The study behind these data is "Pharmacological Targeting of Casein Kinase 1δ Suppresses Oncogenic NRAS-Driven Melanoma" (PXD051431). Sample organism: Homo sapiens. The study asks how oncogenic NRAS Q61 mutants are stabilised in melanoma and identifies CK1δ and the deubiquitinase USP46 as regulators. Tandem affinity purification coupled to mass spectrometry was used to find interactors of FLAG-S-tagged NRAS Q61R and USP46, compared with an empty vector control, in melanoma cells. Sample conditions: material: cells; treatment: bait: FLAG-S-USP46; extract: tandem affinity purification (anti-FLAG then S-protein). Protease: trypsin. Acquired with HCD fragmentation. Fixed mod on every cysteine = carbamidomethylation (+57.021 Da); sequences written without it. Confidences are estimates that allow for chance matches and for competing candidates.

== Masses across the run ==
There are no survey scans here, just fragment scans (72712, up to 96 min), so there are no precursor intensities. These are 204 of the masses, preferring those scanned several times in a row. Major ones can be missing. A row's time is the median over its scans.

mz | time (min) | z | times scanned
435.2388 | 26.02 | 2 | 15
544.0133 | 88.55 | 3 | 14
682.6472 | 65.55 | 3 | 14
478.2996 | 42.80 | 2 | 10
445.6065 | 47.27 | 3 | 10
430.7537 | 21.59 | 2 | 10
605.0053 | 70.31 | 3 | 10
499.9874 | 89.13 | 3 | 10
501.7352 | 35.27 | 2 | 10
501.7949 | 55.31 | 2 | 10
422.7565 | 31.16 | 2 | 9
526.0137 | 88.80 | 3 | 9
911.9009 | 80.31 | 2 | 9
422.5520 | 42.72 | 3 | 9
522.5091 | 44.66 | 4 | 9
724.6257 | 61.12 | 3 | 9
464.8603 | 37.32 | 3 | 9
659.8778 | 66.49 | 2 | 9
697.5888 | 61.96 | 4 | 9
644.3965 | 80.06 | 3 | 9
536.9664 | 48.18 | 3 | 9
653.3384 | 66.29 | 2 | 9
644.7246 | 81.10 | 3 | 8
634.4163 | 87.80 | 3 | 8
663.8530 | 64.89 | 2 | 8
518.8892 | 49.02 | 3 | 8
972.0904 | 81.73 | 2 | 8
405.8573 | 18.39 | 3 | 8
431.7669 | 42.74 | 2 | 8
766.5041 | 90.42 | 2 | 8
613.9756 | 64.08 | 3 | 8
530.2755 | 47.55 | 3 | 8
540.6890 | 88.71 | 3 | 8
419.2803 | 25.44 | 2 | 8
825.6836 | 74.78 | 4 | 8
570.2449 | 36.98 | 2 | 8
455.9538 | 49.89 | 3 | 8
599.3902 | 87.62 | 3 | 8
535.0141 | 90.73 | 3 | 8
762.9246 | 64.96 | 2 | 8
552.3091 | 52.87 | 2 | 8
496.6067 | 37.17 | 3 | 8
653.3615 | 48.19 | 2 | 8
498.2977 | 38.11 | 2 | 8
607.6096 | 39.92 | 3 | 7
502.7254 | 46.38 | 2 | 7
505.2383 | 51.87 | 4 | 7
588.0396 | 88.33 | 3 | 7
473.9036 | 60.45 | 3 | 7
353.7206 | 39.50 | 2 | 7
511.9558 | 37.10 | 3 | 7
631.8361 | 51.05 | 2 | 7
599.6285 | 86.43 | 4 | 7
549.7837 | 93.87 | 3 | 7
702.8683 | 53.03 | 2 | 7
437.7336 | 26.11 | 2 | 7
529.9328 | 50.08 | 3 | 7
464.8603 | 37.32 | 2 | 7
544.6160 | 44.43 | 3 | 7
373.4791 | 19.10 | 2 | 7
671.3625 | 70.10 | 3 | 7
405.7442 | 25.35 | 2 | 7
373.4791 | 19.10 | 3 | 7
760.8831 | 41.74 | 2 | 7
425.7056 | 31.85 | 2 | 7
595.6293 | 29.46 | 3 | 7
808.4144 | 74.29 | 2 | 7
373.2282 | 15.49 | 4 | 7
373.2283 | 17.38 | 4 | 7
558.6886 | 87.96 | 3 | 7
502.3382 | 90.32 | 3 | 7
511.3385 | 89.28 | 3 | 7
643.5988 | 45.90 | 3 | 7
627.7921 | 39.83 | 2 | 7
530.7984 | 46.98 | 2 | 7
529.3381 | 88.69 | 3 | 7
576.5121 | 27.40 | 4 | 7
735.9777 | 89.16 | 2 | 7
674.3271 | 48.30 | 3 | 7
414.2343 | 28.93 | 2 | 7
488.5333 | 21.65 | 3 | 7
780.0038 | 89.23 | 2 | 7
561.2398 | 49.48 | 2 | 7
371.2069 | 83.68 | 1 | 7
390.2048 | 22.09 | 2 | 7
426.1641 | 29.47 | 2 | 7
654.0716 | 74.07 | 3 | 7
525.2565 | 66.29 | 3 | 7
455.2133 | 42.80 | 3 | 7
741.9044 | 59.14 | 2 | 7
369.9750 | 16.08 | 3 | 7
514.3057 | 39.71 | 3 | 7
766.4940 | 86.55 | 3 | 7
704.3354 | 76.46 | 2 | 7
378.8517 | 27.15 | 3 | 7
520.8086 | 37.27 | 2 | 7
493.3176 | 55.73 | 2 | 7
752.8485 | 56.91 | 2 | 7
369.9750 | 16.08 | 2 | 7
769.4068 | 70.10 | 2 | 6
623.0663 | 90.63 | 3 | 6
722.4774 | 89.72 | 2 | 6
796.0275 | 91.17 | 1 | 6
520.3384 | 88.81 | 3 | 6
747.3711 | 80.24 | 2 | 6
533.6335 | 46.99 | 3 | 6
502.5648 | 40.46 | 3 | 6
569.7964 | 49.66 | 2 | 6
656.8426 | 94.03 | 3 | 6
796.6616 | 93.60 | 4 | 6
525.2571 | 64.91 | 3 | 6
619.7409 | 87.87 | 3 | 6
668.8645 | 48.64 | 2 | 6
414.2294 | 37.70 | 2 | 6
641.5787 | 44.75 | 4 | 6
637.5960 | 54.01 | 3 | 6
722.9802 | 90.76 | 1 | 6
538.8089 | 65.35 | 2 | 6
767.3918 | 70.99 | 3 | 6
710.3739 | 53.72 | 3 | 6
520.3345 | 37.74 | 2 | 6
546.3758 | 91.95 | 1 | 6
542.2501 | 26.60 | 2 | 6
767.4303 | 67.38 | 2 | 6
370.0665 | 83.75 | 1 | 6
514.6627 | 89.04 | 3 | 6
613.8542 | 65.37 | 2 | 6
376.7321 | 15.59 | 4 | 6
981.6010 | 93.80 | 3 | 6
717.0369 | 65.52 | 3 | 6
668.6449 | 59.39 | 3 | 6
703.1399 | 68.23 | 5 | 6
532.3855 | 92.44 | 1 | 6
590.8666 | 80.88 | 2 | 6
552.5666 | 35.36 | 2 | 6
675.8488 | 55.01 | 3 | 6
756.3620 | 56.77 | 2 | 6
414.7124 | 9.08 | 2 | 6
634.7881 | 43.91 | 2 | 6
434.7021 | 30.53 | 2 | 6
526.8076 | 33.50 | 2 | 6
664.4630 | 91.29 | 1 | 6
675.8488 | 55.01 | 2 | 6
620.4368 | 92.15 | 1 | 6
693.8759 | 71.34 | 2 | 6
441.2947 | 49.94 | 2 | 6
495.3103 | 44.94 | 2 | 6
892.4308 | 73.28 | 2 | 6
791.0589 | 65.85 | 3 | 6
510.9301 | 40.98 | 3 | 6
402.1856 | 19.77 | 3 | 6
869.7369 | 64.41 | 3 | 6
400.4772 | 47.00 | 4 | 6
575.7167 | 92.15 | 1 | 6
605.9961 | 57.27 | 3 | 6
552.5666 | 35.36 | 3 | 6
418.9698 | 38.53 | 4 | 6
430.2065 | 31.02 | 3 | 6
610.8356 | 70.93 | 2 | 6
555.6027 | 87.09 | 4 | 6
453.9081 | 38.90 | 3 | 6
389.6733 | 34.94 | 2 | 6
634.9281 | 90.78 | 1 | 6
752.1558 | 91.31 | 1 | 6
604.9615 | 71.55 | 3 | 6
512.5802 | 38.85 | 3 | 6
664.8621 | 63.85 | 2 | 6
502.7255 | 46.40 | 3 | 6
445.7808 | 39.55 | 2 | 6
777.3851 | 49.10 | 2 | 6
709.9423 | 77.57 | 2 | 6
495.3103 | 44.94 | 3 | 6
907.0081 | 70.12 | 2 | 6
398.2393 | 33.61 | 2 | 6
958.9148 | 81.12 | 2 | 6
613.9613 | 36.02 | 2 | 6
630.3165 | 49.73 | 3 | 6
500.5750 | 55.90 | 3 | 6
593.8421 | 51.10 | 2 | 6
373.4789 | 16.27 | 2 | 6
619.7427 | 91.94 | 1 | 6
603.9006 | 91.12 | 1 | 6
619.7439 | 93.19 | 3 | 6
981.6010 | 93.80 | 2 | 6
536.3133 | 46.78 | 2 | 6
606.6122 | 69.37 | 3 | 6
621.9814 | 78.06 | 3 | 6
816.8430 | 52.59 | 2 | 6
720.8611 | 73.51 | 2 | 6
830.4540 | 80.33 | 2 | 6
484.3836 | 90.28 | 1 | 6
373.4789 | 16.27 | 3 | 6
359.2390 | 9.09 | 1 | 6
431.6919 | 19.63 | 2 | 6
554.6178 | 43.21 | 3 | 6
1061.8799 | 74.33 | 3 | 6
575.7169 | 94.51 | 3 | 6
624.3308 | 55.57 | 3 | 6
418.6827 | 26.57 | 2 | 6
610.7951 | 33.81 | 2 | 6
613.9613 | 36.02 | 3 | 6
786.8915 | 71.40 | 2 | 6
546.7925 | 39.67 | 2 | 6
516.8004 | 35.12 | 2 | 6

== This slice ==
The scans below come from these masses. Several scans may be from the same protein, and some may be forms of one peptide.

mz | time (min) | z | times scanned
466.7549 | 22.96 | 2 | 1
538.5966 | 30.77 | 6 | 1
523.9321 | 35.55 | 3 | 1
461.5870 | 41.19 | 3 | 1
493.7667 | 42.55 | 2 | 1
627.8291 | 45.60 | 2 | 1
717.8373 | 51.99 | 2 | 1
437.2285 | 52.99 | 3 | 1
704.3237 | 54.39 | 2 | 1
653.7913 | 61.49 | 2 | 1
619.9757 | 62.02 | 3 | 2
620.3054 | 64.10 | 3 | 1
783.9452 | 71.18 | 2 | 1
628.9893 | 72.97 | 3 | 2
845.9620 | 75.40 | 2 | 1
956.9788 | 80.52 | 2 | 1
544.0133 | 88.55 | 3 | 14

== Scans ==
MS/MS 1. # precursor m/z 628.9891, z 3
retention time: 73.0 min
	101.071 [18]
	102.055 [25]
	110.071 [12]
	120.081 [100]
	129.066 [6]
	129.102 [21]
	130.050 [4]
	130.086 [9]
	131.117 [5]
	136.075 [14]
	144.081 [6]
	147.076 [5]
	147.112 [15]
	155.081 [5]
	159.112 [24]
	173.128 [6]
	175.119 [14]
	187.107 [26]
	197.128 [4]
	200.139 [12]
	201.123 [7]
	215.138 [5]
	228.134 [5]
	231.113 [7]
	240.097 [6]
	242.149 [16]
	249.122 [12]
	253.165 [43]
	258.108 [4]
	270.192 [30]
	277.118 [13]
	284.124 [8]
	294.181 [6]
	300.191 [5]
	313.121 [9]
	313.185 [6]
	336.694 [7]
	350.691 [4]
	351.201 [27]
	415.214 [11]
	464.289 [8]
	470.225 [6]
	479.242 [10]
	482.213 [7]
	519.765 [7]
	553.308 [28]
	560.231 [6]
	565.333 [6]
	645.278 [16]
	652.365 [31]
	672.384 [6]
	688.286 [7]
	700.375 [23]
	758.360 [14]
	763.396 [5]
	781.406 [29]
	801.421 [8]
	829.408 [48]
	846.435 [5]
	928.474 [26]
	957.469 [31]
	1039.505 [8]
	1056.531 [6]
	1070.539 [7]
Peaks accounted for: immonium F 120.08 | b2-NH3 253.17 | b8 957.47 | y6 652.37 | b2 270.19 | y7 781.41 | b5 553.31 | y3 351.20 | y8 928.47 | immonium E 102.06 | b6 700.38 | y1-H2O 129.10 | immonium Q 101.07 | y1 147.11 | b3-H2O++ 175.12 | int EF 277.12 | int EF-CO 249.12 | b7++ 415.21 | b8++ 479.24 | y1-NH3 130.09 | int PGE 284.12 | y4 464.29 | y9-NH3 1039.51 | y9-H2O++ 519.77 | int PGEFEQ 688.29 | y5 565.33 | y2 294.18 | y9 1056.53 | a6 672.38 | int PGEFE 560.23 | int EQ-H2O 240.10 | int PG 155.08 | y7-H2O 763.40 | int TI 215.14 | int TI-H2O 197.13 | b6++ 350.69 | int EQ 258.11
Top hit: IRPGEFEQFESTIGFK (almost certain)

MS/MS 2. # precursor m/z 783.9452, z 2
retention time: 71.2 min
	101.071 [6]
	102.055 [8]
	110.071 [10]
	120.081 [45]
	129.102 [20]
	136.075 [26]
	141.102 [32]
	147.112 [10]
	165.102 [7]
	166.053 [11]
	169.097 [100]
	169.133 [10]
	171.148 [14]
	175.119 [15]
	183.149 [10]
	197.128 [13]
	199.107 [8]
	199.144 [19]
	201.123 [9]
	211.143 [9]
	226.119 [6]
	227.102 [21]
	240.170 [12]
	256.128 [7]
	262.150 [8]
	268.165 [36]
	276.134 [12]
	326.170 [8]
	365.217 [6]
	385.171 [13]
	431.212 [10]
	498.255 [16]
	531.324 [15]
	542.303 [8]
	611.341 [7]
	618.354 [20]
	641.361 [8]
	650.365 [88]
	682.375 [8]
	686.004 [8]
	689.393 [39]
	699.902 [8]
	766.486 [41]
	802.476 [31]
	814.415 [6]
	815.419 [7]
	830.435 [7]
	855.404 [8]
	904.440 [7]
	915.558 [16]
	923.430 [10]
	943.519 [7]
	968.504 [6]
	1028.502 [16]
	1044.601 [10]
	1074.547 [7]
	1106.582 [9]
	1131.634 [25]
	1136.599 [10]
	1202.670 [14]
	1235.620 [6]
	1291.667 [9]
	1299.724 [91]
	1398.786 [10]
Peaks accounted for: b2 169.10 | y13 1299.72 | y13++ 650.37 | y7 689.39 | b3 268.17 | a2 141.10 | y8 802.48 | y11 1131.63 | y6 618.35 | y9 915.56 | int PASEL 498.26 | y1 175.12 | y5 531.32 | y12 1202.67 | int PV 197.13 | int PASE 385.17 | a3 240.17 | y10 1044.60 | y14 1398.79 | int PV-CO 169.13 | int LS 201.12 | y2 262.15 | immonium E 102.06 | y14++ 699.90 | y13-H2O++ 641.36 | int PASELL 611.34 | int PAS 256.13 | b4 365.22
Top hit: APVPASELLASGVLSR (almost certain)

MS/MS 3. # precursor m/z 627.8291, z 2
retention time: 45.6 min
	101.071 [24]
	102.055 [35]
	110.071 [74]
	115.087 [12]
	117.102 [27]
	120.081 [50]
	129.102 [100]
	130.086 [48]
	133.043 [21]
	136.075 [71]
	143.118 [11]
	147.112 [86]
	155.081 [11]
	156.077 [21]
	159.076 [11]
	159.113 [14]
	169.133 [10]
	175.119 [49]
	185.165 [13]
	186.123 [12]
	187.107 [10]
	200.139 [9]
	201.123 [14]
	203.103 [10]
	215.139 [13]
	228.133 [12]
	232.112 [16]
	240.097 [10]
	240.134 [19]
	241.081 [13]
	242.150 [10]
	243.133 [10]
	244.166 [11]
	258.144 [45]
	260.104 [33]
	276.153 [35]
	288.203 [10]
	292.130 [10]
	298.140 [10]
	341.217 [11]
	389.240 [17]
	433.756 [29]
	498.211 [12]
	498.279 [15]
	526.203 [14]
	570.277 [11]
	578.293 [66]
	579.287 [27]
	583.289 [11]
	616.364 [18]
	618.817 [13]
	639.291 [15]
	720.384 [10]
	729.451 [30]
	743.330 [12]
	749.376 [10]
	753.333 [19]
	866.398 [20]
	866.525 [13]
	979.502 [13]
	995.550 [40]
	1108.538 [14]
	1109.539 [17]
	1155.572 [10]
Peaks accounted for: y1-H2O 129.10 | y1 147.11 | immonium H 110.07 | y9++ 578.29 | y1-NH3 130.09 | y2-H2O 258.14 | y8 995.55 | y2 276.15 | immonium E 102.06 | b2 260.10 | y6 729.45 | y7++ 433.76 | immonium C(cam) 133.04 | b6 753.33 | y5 616.36 | b9 13C 1109.54 | y3 389.24 | a2 232.11 | b5 639.29 | y8++ 498.28 | b4 526.20 | b9 1108.54 | parent-H2O++ 618.82 | int LE-CO 215.14 | b8 979.50 | int LN 228.13 | a4 498.21 | int LNL 341.22 | int LE 243.13 | y9 1155.57 | int LN-CO 200.14
Top hit: VCEHLNLLEK (almost certain)

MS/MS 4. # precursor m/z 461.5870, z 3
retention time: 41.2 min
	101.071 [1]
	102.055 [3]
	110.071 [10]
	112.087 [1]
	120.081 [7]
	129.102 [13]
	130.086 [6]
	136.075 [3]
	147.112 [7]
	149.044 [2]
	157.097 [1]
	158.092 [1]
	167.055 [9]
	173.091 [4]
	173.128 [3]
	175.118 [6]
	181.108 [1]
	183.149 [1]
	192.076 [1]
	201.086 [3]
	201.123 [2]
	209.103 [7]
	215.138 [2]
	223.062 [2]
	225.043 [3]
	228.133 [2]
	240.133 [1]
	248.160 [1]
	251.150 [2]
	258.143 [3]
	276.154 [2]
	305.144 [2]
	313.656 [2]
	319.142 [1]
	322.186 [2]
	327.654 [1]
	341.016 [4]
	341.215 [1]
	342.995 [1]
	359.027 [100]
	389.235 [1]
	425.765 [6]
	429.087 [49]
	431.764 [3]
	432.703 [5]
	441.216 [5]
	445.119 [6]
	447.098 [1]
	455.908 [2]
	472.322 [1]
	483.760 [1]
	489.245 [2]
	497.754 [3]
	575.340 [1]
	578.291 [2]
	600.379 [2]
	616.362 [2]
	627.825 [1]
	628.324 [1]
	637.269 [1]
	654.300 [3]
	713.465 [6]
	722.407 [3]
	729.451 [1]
Compared with scan 3, the neutral mass is about 128.10 Da heavier. Recurring here: that scan's y1, y2, y3, y5, y6 and y9++. Shifted by that mass: that scan's b4 to 654.30 (b5 here).
Peaks accounted for: y1-H2O 129.10 | immonium H 110.07 | y1 147.11 | y1-NH3 130.09 | b7++ 441.22 | b7-NH3++ 432.70 | immonium E 102.06 | b5 654.30 | y2-H2O 258.14 | b8++ 497.75 | y2 276.15 | y9++ 578.29 | parent-NH3+++ 455.91 | y5 616.36 | b8-NH3++ 489.25 | y3 389.24 | b5++ 327.65 | y10++ 13C 628.32 | y10++ 627.83 | b5-NH3 637.27 | b5-NH3++ 319.14 | y6 729.45
Top hit: KVCEHLNLLEK (almost certain)

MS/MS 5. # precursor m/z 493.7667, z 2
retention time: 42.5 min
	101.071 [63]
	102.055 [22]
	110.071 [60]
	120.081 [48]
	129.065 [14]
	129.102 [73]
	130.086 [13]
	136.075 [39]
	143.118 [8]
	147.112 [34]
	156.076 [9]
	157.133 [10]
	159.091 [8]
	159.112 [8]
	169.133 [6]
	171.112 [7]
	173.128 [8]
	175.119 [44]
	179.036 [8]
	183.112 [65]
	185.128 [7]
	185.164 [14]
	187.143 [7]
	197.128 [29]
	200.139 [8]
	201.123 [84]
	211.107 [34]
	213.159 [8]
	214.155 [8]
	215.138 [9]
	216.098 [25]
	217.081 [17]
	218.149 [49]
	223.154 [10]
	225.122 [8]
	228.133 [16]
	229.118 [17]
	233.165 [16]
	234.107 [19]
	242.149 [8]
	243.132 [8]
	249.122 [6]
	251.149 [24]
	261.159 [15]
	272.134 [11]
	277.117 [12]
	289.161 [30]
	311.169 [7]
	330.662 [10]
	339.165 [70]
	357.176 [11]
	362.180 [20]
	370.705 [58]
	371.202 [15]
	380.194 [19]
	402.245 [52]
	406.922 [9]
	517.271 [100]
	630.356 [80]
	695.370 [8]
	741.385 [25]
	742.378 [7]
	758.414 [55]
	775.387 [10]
Peaks accounted for: y4 517.27 | a2 201.12 | y5 630.36 | y1-H2O 129.10 | b3-H2O 339.17 | immonium Q 101.07 | y6 758.41 | y1 147.11 | b2-H2O 211.11 | y6-NH3 741.39 | a1 102.06 | b2 229.12 | y3-H2O 371.20 | y1-NH3 130.09 | b3 357.18
Top hit: EVQLQQNK (almost certain)

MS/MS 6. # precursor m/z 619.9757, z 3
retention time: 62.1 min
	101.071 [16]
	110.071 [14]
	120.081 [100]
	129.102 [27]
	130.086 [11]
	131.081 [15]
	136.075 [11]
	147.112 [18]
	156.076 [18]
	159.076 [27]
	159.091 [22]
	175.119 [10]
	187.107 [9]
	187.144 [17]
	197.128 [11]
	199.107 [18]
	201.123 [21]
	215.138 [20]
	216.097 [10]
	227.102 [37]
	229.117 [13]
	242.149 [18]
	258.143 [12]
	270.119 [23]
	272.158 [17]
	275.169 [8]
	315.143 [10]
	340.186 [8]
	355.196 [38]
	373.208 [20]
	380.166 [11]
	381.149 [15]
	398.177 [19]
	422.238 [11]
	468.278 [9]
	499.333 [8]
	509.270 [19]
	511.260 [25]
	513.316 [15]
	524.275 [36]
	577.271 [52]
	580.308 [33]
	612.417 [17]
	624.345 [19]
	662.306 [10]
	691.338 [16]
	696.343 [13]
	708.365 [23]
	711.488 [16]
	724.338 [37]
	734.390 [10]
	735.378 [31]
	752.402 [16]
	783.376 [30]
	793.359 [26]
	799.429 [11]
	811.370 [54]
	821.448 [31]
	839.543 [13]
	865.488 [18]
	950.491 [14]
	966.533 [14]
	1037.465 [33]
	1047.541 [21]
Peaks accounted for: immonium F 120.08 | b7 811.37 | b5 577.27 | int PE 227.10 | b6 724.34 | y9++ 524.28 | b9 1037.47 | y5 580.31 | y7 821.45 | b14-H2O++ 783.38 | y1-H2O 129.10 | int AS 159.08 | b7-H2O 793.36 | y6 708.37 | y9 1047.54 | y4 509.27 | int LQ 242.15 | y1 147.11 | int PE-CO 199.11 | immonium Q 101.07 | y6-NH3 691.34 | int AS-CO 131.08 | y8 950.49 | a6 696.34 | y2-NH3 258.14 | y1-NH3 130.09 | y3 422.24 | y2 275.17 | int PEL 340.19
Top hit: RFGSEFSPELQASFQK (almost certain)
Likely interfering peptide: DVWQVIVKPR, charge 2, m/z 620.36; its peaks: y1 175.12 | y4 499.33 | y5 612.42 | y6 711.49 | y7 839.54

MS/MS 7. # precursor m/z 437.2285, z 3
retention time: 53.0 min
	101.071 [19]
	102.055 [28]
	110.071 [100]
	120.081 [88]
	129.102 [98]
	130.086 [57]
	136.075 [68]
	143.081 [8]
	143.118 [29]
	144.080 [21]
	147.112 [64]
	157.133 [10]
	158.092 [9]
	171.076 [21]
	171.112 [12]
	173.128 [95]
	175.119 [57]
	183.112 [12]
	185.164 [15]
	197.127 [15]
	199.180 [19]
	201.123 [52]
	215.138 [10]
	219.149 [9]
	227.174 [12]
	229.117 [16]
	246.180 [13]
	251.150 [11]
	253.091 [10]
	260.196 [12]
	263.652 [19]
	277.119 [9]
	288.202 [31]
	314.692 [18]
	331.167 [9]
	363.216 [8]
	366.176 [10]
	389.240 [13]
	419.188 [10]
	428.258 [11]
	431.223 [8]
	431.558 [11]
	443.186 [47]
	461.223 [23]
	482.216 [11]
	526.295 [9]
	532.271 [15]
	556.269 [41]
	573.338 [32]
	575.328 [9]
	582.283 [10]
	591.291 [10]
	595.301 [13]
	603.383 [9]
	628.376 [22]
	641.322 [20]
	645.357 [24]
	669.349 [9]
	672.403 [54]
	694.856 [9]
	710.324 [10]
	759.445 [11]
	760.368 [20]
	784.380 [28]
Peaks accounted for: immonium H 110.07 | y1-H2O 129.10 | y1 147.11 | y1-NH3 130.09 | b3 443.19 | b4 556.27 | b6 784.38 | immonium E 102.06 | b7++ 461.22 | y5 641.32 | y4++ 263.65 | y3 389.24 | parent-NH3+++ 431.56 | int LDH 366.18 | b9++ 582.28 | y4 526.30 | b5 669.35 | parent-H2O+++ 431.22
Top hit: [+27.9949]-REELLDHLEK (about even)

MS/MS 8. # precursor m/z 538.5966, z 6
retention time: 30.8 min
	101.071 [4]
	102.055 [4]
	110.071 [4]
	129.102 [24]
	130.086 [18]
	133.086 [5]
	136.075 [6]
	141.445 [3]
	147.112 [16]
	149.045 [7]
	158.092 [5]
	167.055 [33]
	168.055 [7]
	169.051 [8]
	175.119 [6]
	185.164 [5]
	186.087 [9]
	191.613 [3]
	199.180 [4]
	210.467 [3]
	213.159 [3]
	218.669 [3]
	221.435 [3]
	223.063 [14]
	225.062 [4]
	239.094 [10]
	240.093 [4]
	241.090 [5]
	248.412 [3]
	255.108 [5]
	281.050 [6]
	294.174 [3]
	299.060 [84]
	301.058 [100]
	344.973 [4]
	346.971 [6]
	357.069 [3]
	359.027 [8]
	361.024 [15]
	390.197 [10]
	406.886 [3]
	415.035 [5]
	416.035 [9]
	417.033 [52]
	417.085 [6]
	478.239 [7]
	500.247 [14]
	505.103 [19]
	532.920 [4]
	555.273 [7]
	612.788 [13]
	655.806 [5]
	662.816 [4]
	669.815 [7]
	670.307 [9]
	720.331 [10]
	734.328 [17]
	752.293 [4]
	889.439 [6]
Peaks accounted for: nothing assigned
Top hit: none found

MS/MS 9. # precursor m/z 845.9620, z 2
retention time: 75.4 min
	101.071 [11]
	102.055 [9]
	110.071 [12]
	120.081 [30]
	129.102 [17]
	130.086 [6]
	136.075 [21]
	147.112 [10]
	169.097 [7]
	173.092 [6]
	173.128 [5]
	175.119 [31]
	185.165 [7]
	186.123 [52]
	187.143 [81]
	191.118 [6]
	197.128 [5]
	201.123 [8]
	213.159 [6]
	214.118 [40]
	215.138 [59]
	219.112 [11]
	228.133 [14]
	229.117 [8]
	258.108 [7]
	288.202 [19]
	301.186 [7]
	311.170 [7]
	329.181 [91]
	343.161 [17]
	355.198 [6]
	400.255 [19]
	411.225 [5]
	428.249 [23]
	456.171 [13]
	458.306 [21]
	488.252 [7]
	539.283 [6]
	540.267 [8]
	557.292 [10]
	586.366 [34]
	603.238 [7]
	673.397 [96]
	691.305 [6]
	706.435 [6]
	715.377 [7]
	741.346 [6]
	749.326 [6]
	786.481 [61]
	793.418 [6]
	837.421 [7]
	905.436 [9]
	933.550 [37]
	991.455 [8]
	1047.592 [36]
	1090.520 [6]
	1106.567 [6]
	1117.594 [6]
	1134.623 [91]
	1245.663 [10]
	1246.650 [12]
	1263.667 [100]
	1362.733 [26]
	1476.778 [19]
Peaks accounted for: y12 1263.67 | y7 673.40 | y11 1134.62 | b3 329.18 | a2 187.14 | y8 786.48 | b2 215.14 | int NV-CO 186.12 | int NV 214.12 | y9 933.55 | y10 1047.59 | y6 586.37 | y1 175.12 | immonium F 120.08 | y13 1362.73 | b4 428.25 | y4 458.31 | y2 288.20 | a4 400.26 | y14 1476.78 | int NVE 343.16 | int LN 228.13 | y12-NH3 1246.65 | y12-H2O 1245.66 | b5 557.29 | b8 905.44 | immonium E 102.06 | b5-NH3 540.27 | int VE 229.12 | int IS 201.12 | b3-H2O 311.17 | a3 301.19 | y11-NH3 1117.59 | b7-NH3 741.35 | b5-H2O 539.28 | b2-H2O 197.13 | b4-NH3 411.23 | int IS-CO 173.13
Top hit: TLNVESNFISGAGILR (almost certain)

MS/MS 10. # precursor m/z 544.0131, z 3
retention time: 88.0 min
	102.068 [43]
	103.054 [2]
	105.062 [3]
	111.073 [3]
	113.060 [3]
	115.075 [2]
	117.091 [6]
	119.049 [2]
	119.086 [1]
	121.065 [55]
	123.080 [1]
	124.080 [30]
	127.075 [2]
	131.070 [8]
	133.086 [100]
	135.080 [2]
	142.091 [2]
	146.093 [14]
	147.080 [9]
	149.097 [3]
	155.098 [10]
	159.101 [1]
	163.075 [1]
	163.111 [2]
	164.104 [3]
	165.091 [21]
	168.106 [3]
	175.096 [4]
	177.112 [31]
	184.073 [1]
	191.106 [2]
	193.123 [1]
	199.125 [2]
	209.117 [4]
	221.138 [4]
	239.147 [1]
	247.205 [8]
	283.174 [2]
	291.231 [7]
Peaks accounted for: nothing assigned
Top hit: no confident match

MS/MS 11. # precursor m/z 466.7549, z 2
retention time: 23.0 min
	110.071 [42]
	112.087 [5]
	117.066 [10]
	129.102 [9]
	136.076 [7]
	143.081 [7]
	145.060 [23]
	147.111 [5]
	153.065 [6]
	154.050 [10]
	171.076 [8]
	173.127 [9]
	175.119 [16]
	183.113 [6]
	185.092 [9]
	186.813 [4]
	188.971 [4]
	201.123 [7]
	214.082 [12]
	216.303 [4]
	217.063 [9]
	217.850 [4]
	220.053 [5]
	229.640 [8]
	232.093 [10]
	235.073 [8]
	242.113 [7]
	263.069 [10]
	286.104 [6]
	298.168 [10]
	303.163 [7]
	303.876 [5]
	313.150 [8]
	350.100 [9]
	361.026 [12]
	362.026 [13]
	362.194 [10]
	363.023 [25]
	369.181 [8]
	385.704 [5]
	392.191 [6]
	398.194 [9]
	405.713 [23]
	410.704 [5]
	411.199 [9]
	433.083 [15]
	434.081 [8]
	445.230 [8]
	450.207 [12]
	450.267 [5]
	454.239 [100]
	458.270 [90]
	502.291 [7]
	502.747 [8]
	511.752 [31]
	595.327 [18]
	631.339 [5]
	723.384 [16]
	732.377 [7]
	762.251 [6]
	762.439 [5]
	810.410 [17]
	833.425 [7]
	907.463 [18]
Peaks accounted for: immonium H 110.07 | y1 175.12 | a2 173.13 | b2 201.12 | y6 732.38 | immonium Y 136.08 | b2-H2O 183.11 | y3-NH3 392.19 | immonium R-NH3 112.09
Top hit: TVHSVAYR (about even) / TVTRHYR (less likely)
Another sequence also explains some of the peaks.

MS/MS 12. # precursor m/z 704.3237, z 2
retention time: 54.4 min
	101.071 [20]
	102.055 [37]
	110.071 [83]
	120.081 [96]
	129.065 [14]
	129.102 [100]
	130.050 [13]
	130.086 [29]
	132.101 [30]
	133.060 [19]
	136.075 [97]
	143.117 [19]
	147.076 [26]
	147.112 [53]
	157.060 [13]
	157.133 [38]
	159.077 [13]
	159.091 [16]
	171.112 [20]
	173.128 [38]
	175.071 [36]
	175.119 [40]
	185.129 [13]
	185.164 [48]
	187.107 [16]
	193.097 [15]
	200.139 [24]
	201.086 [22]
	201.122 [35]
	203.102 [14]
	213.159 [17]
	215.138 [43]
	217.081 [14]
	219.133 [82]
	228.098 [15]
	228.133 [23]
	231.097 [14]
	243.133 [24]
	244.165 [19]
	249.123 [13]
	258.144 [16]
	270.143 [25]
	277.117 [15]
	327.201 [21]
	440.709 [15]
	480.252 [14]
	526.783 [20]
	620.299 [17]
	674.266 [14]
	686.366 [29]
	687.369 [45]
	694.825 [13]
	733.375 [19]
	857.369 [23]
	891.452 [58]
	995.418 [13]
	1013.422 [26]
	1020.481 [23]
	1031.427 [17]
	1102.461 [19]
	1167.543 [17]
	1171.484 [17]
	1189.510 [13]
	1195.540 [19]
Peaks accounted for: immonium F 120.08 | immonium H 110.07 | y2 219.13 | a2 157.13 | y2-H2O 201.12 | y1 132.10 | b10-H2O 1013.42 | b8 857.37 | b11 1102.46 | a3 244.17 | b10 1031.43 | b12-H2O 1171.48 | b5 480.25 | b2 185.13 | b12 1189.51
Top hit: AISAHFDDSSASSL (almost certain)

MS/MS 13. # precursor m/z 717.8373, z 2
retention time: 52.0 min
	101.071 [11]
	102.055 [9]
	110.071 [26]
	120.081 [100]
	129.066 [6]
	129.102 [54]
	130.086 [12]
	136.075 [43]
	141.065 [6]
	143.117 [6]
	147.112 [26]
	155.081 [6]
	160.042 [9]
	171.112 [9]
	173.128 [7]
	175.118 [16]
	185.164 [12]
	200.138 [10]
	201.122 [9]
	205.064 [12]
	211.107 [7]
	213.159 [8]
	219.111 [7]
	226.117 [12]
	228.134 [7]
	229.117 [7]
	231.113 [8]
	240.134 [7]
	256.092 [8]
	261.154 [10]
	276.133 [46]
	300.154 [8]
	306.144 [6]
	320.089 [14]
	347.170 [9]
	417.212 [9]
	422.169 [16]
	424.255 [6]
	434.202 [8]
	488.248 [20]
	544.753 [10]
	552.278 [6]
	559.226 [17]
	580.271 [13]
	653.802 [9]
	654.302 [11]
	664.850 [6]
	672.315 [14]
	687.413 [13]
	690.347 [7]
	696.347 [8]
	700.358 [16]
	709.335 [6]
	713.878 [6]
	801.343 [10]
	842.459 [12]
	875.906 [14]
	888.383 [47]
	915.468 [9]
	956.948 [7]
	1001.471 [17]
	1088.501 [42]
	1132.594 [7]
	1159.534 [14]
Peaks accounted for: immonium F 120.08 | y1-H2O 129.10 | y7 888.38 | b3 276.13 | y9 1088.50 | y1 147.11 | immonium H 110.07 | y4 559.23 | y8 1001.47 | y3 422.17 | y5 672.32 | y10 1159.53 | y10++ 580.27 | y1-NH3 130.09 | y5-H2O 654.30 | a2 101.07 | y6 801.34 | y9++ 544.75 | immonium E 102.06 | int SL 201.12 | b4 347.17 | y11++ 653.80 | b5 434.20 | int SL-CO 173.13 | int AF 219.11 | b2 129.07 | int FAS 306.14
Top hit: GAFASLSELHCDK (almost certain)

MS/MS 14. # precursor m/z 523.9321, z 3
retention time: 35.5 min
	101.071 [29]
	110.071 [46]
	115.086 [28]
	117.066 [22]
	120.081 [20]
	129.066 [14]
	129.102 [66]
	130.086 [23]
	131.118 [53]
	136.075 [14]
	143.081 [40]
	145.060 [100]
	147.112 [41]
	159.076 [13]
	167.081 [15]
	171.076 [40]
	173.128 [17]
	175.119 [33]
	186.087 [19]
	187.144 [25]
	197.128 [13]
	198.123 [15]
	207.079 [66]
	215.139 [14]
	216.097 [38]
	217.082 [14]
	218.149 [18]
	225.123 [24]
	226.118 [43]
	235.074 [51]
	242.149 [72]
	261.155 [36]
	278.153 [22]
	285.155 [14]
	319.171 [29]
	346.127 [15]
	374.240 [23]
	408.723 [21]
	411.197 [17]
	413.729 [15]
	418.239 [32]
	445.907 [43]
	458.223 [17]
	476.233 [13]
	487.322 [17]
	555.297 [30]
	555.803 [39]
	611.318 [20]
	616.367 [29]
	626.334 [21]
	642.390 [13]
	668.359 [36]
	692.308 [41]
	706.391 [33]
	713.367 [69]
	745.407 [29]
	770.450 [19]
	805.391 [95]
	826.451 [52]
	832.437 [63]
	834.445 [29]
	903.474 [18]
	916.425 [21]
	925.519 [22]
Peaks accounted for: y7 713.37 | a2 207.08 | y8 826.45 | b2 235.07 | immonium H 110.07 | y13+++ 445.91 | b2-CH4SO 171.08 | y11++ 555.80 | y13++ 668.36 | y1 175.12 | y4 418.24 | y5 555.30 | immonium Q 101.07 | y3 319.17 | y9 925.52 | y5++ 278.15 | y6 626.33 | y12-NH3++ 611.32 | int PQGQ 411.20 | y8++ 413.73 | int GQV 285.16
Top hit: M[+15.9949]SPQGQVLSAHVSGR (almost certain)

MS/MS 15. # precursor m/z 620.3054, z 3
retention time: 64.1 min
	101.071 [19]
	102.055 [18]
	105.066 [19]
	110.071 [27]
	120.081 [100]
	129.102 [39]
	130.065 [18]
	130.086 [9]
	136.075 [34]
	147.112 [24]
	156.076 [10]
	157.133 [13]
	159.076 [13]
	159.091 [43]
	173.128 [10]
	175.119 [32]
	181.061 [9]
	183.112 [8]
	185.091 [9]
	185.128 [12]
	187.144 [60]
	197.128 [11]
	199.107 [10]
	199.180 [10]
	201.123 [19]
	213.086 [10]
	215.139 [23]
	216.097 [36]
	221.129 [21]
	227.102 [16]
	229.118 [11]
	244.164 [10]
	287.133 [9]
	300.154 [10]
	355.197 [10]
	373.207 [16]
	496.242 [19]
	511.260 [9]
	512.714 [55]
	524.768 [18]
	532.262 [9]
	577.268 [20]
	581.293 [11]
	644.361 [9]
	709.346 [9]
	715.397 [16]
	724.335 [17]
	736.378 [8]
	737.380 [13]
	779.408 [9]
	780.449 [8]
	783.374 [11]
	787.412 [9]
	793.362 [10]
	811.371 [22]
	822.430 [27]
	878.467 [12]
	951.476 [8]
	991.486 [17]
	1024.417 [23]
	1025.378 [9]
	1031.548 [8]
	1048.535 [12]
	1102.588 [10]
Compared with scan 6, this peptide measures about 0.99 Da heavier. Recurring here: scan 6's b5, b6, b7 and y1. Moved by the same mass: that scan's y5 to 581.29, y6 to 709.35, y7 to 822.43, y8 to 951.48, y9 to 1048.54.
Peaks accounted for: immonium F 120.08 | y1-H2O 129.10 | y7 822.43 | y1 147.11 | b7 811.37 | b5 577.27 | immonium Q 101.07 | y9++ 524.77 | immonium E 102.06 | b6 724.34 | y9 1048.54 | b14-H2O++ 783.37 | y5 581.29 | b7-H2O 793.36 | y6 709.35 | y1-NH3 130.09 | int QAS 287.13 | y8 951.48
Top hit: RFGSEFSPELQASFQ[+0.9840]K (highly likely)

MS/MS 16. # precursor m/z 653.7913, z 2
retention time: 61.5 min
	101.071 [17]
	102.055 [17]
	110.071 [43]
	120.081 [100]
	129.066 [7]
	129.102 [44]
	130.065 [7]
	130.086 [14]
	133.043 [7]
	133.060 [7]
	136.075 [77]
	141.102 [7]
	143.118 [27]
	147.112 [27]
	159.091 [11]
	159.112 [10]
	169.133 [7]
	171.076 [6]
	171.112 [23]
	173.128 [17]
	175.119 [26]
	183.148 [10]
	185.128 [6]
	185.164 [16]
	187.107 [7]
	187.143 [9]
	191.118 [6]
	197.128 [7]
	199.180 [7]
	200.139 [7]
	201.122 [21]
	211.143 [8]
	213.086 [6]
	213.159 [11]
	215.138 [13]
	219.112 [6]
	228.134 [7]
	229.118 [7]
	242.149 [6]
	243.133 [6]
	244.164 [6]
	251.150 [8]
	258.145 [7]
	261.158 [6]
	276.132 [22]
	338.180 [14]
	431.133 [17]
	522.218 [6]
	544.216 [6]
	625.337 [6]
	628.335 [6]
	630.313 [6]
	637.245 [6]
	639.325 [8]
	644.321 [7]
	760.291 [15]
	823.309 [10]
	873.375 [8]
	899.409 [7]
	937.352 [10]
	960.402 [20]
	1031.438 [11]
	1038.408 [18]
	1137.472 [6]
Against scan 13, this peptide measures about 128.09 Da lighter. Shared peaks include that scan's b2 and b3. Moved by the same mass: that scan's y4 to 431.13 (y3 here), y5 to 544.22 (y4 here), y7 to 760.29 (y6 here), y8 to 873.38 (y7 here), y9 to 960.40 (y8 here).
Peaks accounted for: immonium F 120.08 | immonium H 110.07 | b3 276.13 | y8 960.40 | y3 431.13 | a2 101.07 | immonium E 102.06 | y6 760.29 | y9 1031.44 | y7 873.38 | b2 129.07 | immonium C(cam) 133.04 | y4 544.22
Top hit: GAFASLSELHCD (highly likely)

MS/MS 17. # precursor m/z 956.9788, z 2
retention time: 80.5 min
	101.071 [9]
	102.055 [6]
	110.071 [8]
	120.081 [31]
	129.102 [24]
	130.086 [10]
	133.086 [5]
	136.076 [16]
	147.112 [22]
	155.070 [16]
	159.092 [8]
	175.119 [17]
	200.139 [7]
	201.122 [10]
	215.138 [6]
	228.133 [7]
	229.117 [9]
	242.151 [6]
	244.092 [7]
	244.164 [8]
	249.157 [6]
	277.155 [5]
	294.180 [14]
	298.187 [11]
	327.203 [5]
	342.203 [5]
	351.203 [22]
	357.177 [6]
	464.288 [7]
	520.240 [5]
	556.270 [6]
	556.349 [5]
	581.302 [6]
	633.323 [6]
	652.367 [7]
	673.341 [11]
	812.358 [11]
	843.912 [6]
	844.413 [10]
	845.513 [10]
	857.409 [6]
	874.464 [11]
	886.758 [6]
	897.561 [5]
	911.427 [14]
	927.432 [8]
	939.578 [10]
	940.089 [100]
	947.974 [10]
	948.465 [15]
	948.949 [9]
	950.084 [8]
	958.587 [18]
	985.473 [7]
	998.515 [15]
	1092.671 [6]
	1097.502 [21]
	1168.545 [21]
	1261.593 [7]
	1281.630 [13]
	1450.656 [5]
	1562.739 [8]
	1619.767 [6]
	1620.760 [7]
Relative to scan 1, the neutral mass is about 28.00 Da heavier. The peaks in common include scan 1's y1, y2, y3, y4 and y6. Shifted by that mass: that scan's b2 to 298.19, b5 to 581.30, b8 to 985.47.
Peaks accounted for: immonium F 120.08 | y1-H2O 129.10 | y1 147.11 | y3 351.20 | y10-NH3 1168.55 | parent-NH3++ 948.47 | y2 294.18 | b2 298.19 | parent-H2O++ 947.97 | y1-NH3 130.09 | immonium Q 101.07 | b13 1562.74 | y6 652.37 | y4 464.29 | b8 985.47 | b14 13C 1620.76 | b10 1261.59 | b14 1619.77 | b7 857.41 | b5 581.30 | immonium E 102.06 | y2-NH3 277.16
Top hit: [+27.9949]-IRPGEFEQFESTIGFK (more likely than not)

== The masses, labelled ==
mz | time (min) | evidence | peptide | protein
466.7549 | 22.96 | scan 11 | TVHSVAYR (only a guess) | -
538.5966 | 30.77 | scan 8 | unassigned | -
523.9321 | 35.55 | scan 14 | M[+15.9949]SPQGQVLSAHVSGR | AP2M1
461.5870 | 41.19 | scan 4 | KVCEHLNLLEK | EPB41L3 (or a close relative)
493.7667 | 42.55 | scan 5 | EVQLQQNK | GOLGB1
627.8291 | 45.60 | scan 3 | VCEHLNLLEK | EPB41L3 (or a close relative)
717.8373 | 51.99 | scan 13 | GAFASLSELHCDK | Hemoglobin fetal subunit beta (P02081) of Bos taurus (or a close relative), a contaminant
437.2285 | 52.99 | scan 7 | [+27.9949]-REELLDHLEK (uncertain) | TMOD1, if the peptide is right
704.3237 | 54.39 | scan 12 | AISAHFDDSSASSL | MACROH2A2
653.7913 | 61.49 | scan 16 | GAFASLSELHCD | Hemoglobin fetal subunit beta (P02081) of Bos taurus (or a close relative), a contaminant
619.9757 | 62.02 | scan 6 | RFGSEFSPELQASFQK | Hemoglobin fetal subunit beta (P02081) of Bos taurus (or a close relative), a contaminant
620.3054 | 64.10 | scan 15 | RFGSEFSPELQASFQ[+0.9840]K | Hemoglobin fetal subunit beta (P02081) of Bos taurus (or a close relative), a contaminant
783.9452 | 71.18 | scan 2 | APVPASELLASGVLSR | PLEC
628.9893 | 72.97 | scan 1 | IRPGEFEQFESTIGFK | EPB41L3
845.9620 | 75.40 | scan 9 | TLNVESNFISGAGILR | TMOD1
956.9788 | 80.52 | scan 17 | [+27.9949]-IRPGEFEQFESTIGFK (uncertain) | EPB41L3, if the peptide is right
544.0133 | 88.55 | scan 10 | likely an ethoxylated polymer, in a series with steps of C2H4O | -

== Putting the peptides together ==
- Scans 1, 3 and 4: 3 peptides of Band 4.1-like protein 3 (EPB41L3, Q9Y2J2). These scans cover residues 138-148 and 351-366 of its 1087 residues. 2 of the peptides could also come from a close relative. Scan 17 may belong here too.
- Scans 6, 13, 15 and 16: 3 peptides of Hemoglobin fetal subunit beta (P02081, Bos taurus), a common contaminant. These scans cover residues 82-94 and 116-131 of its 145 residues.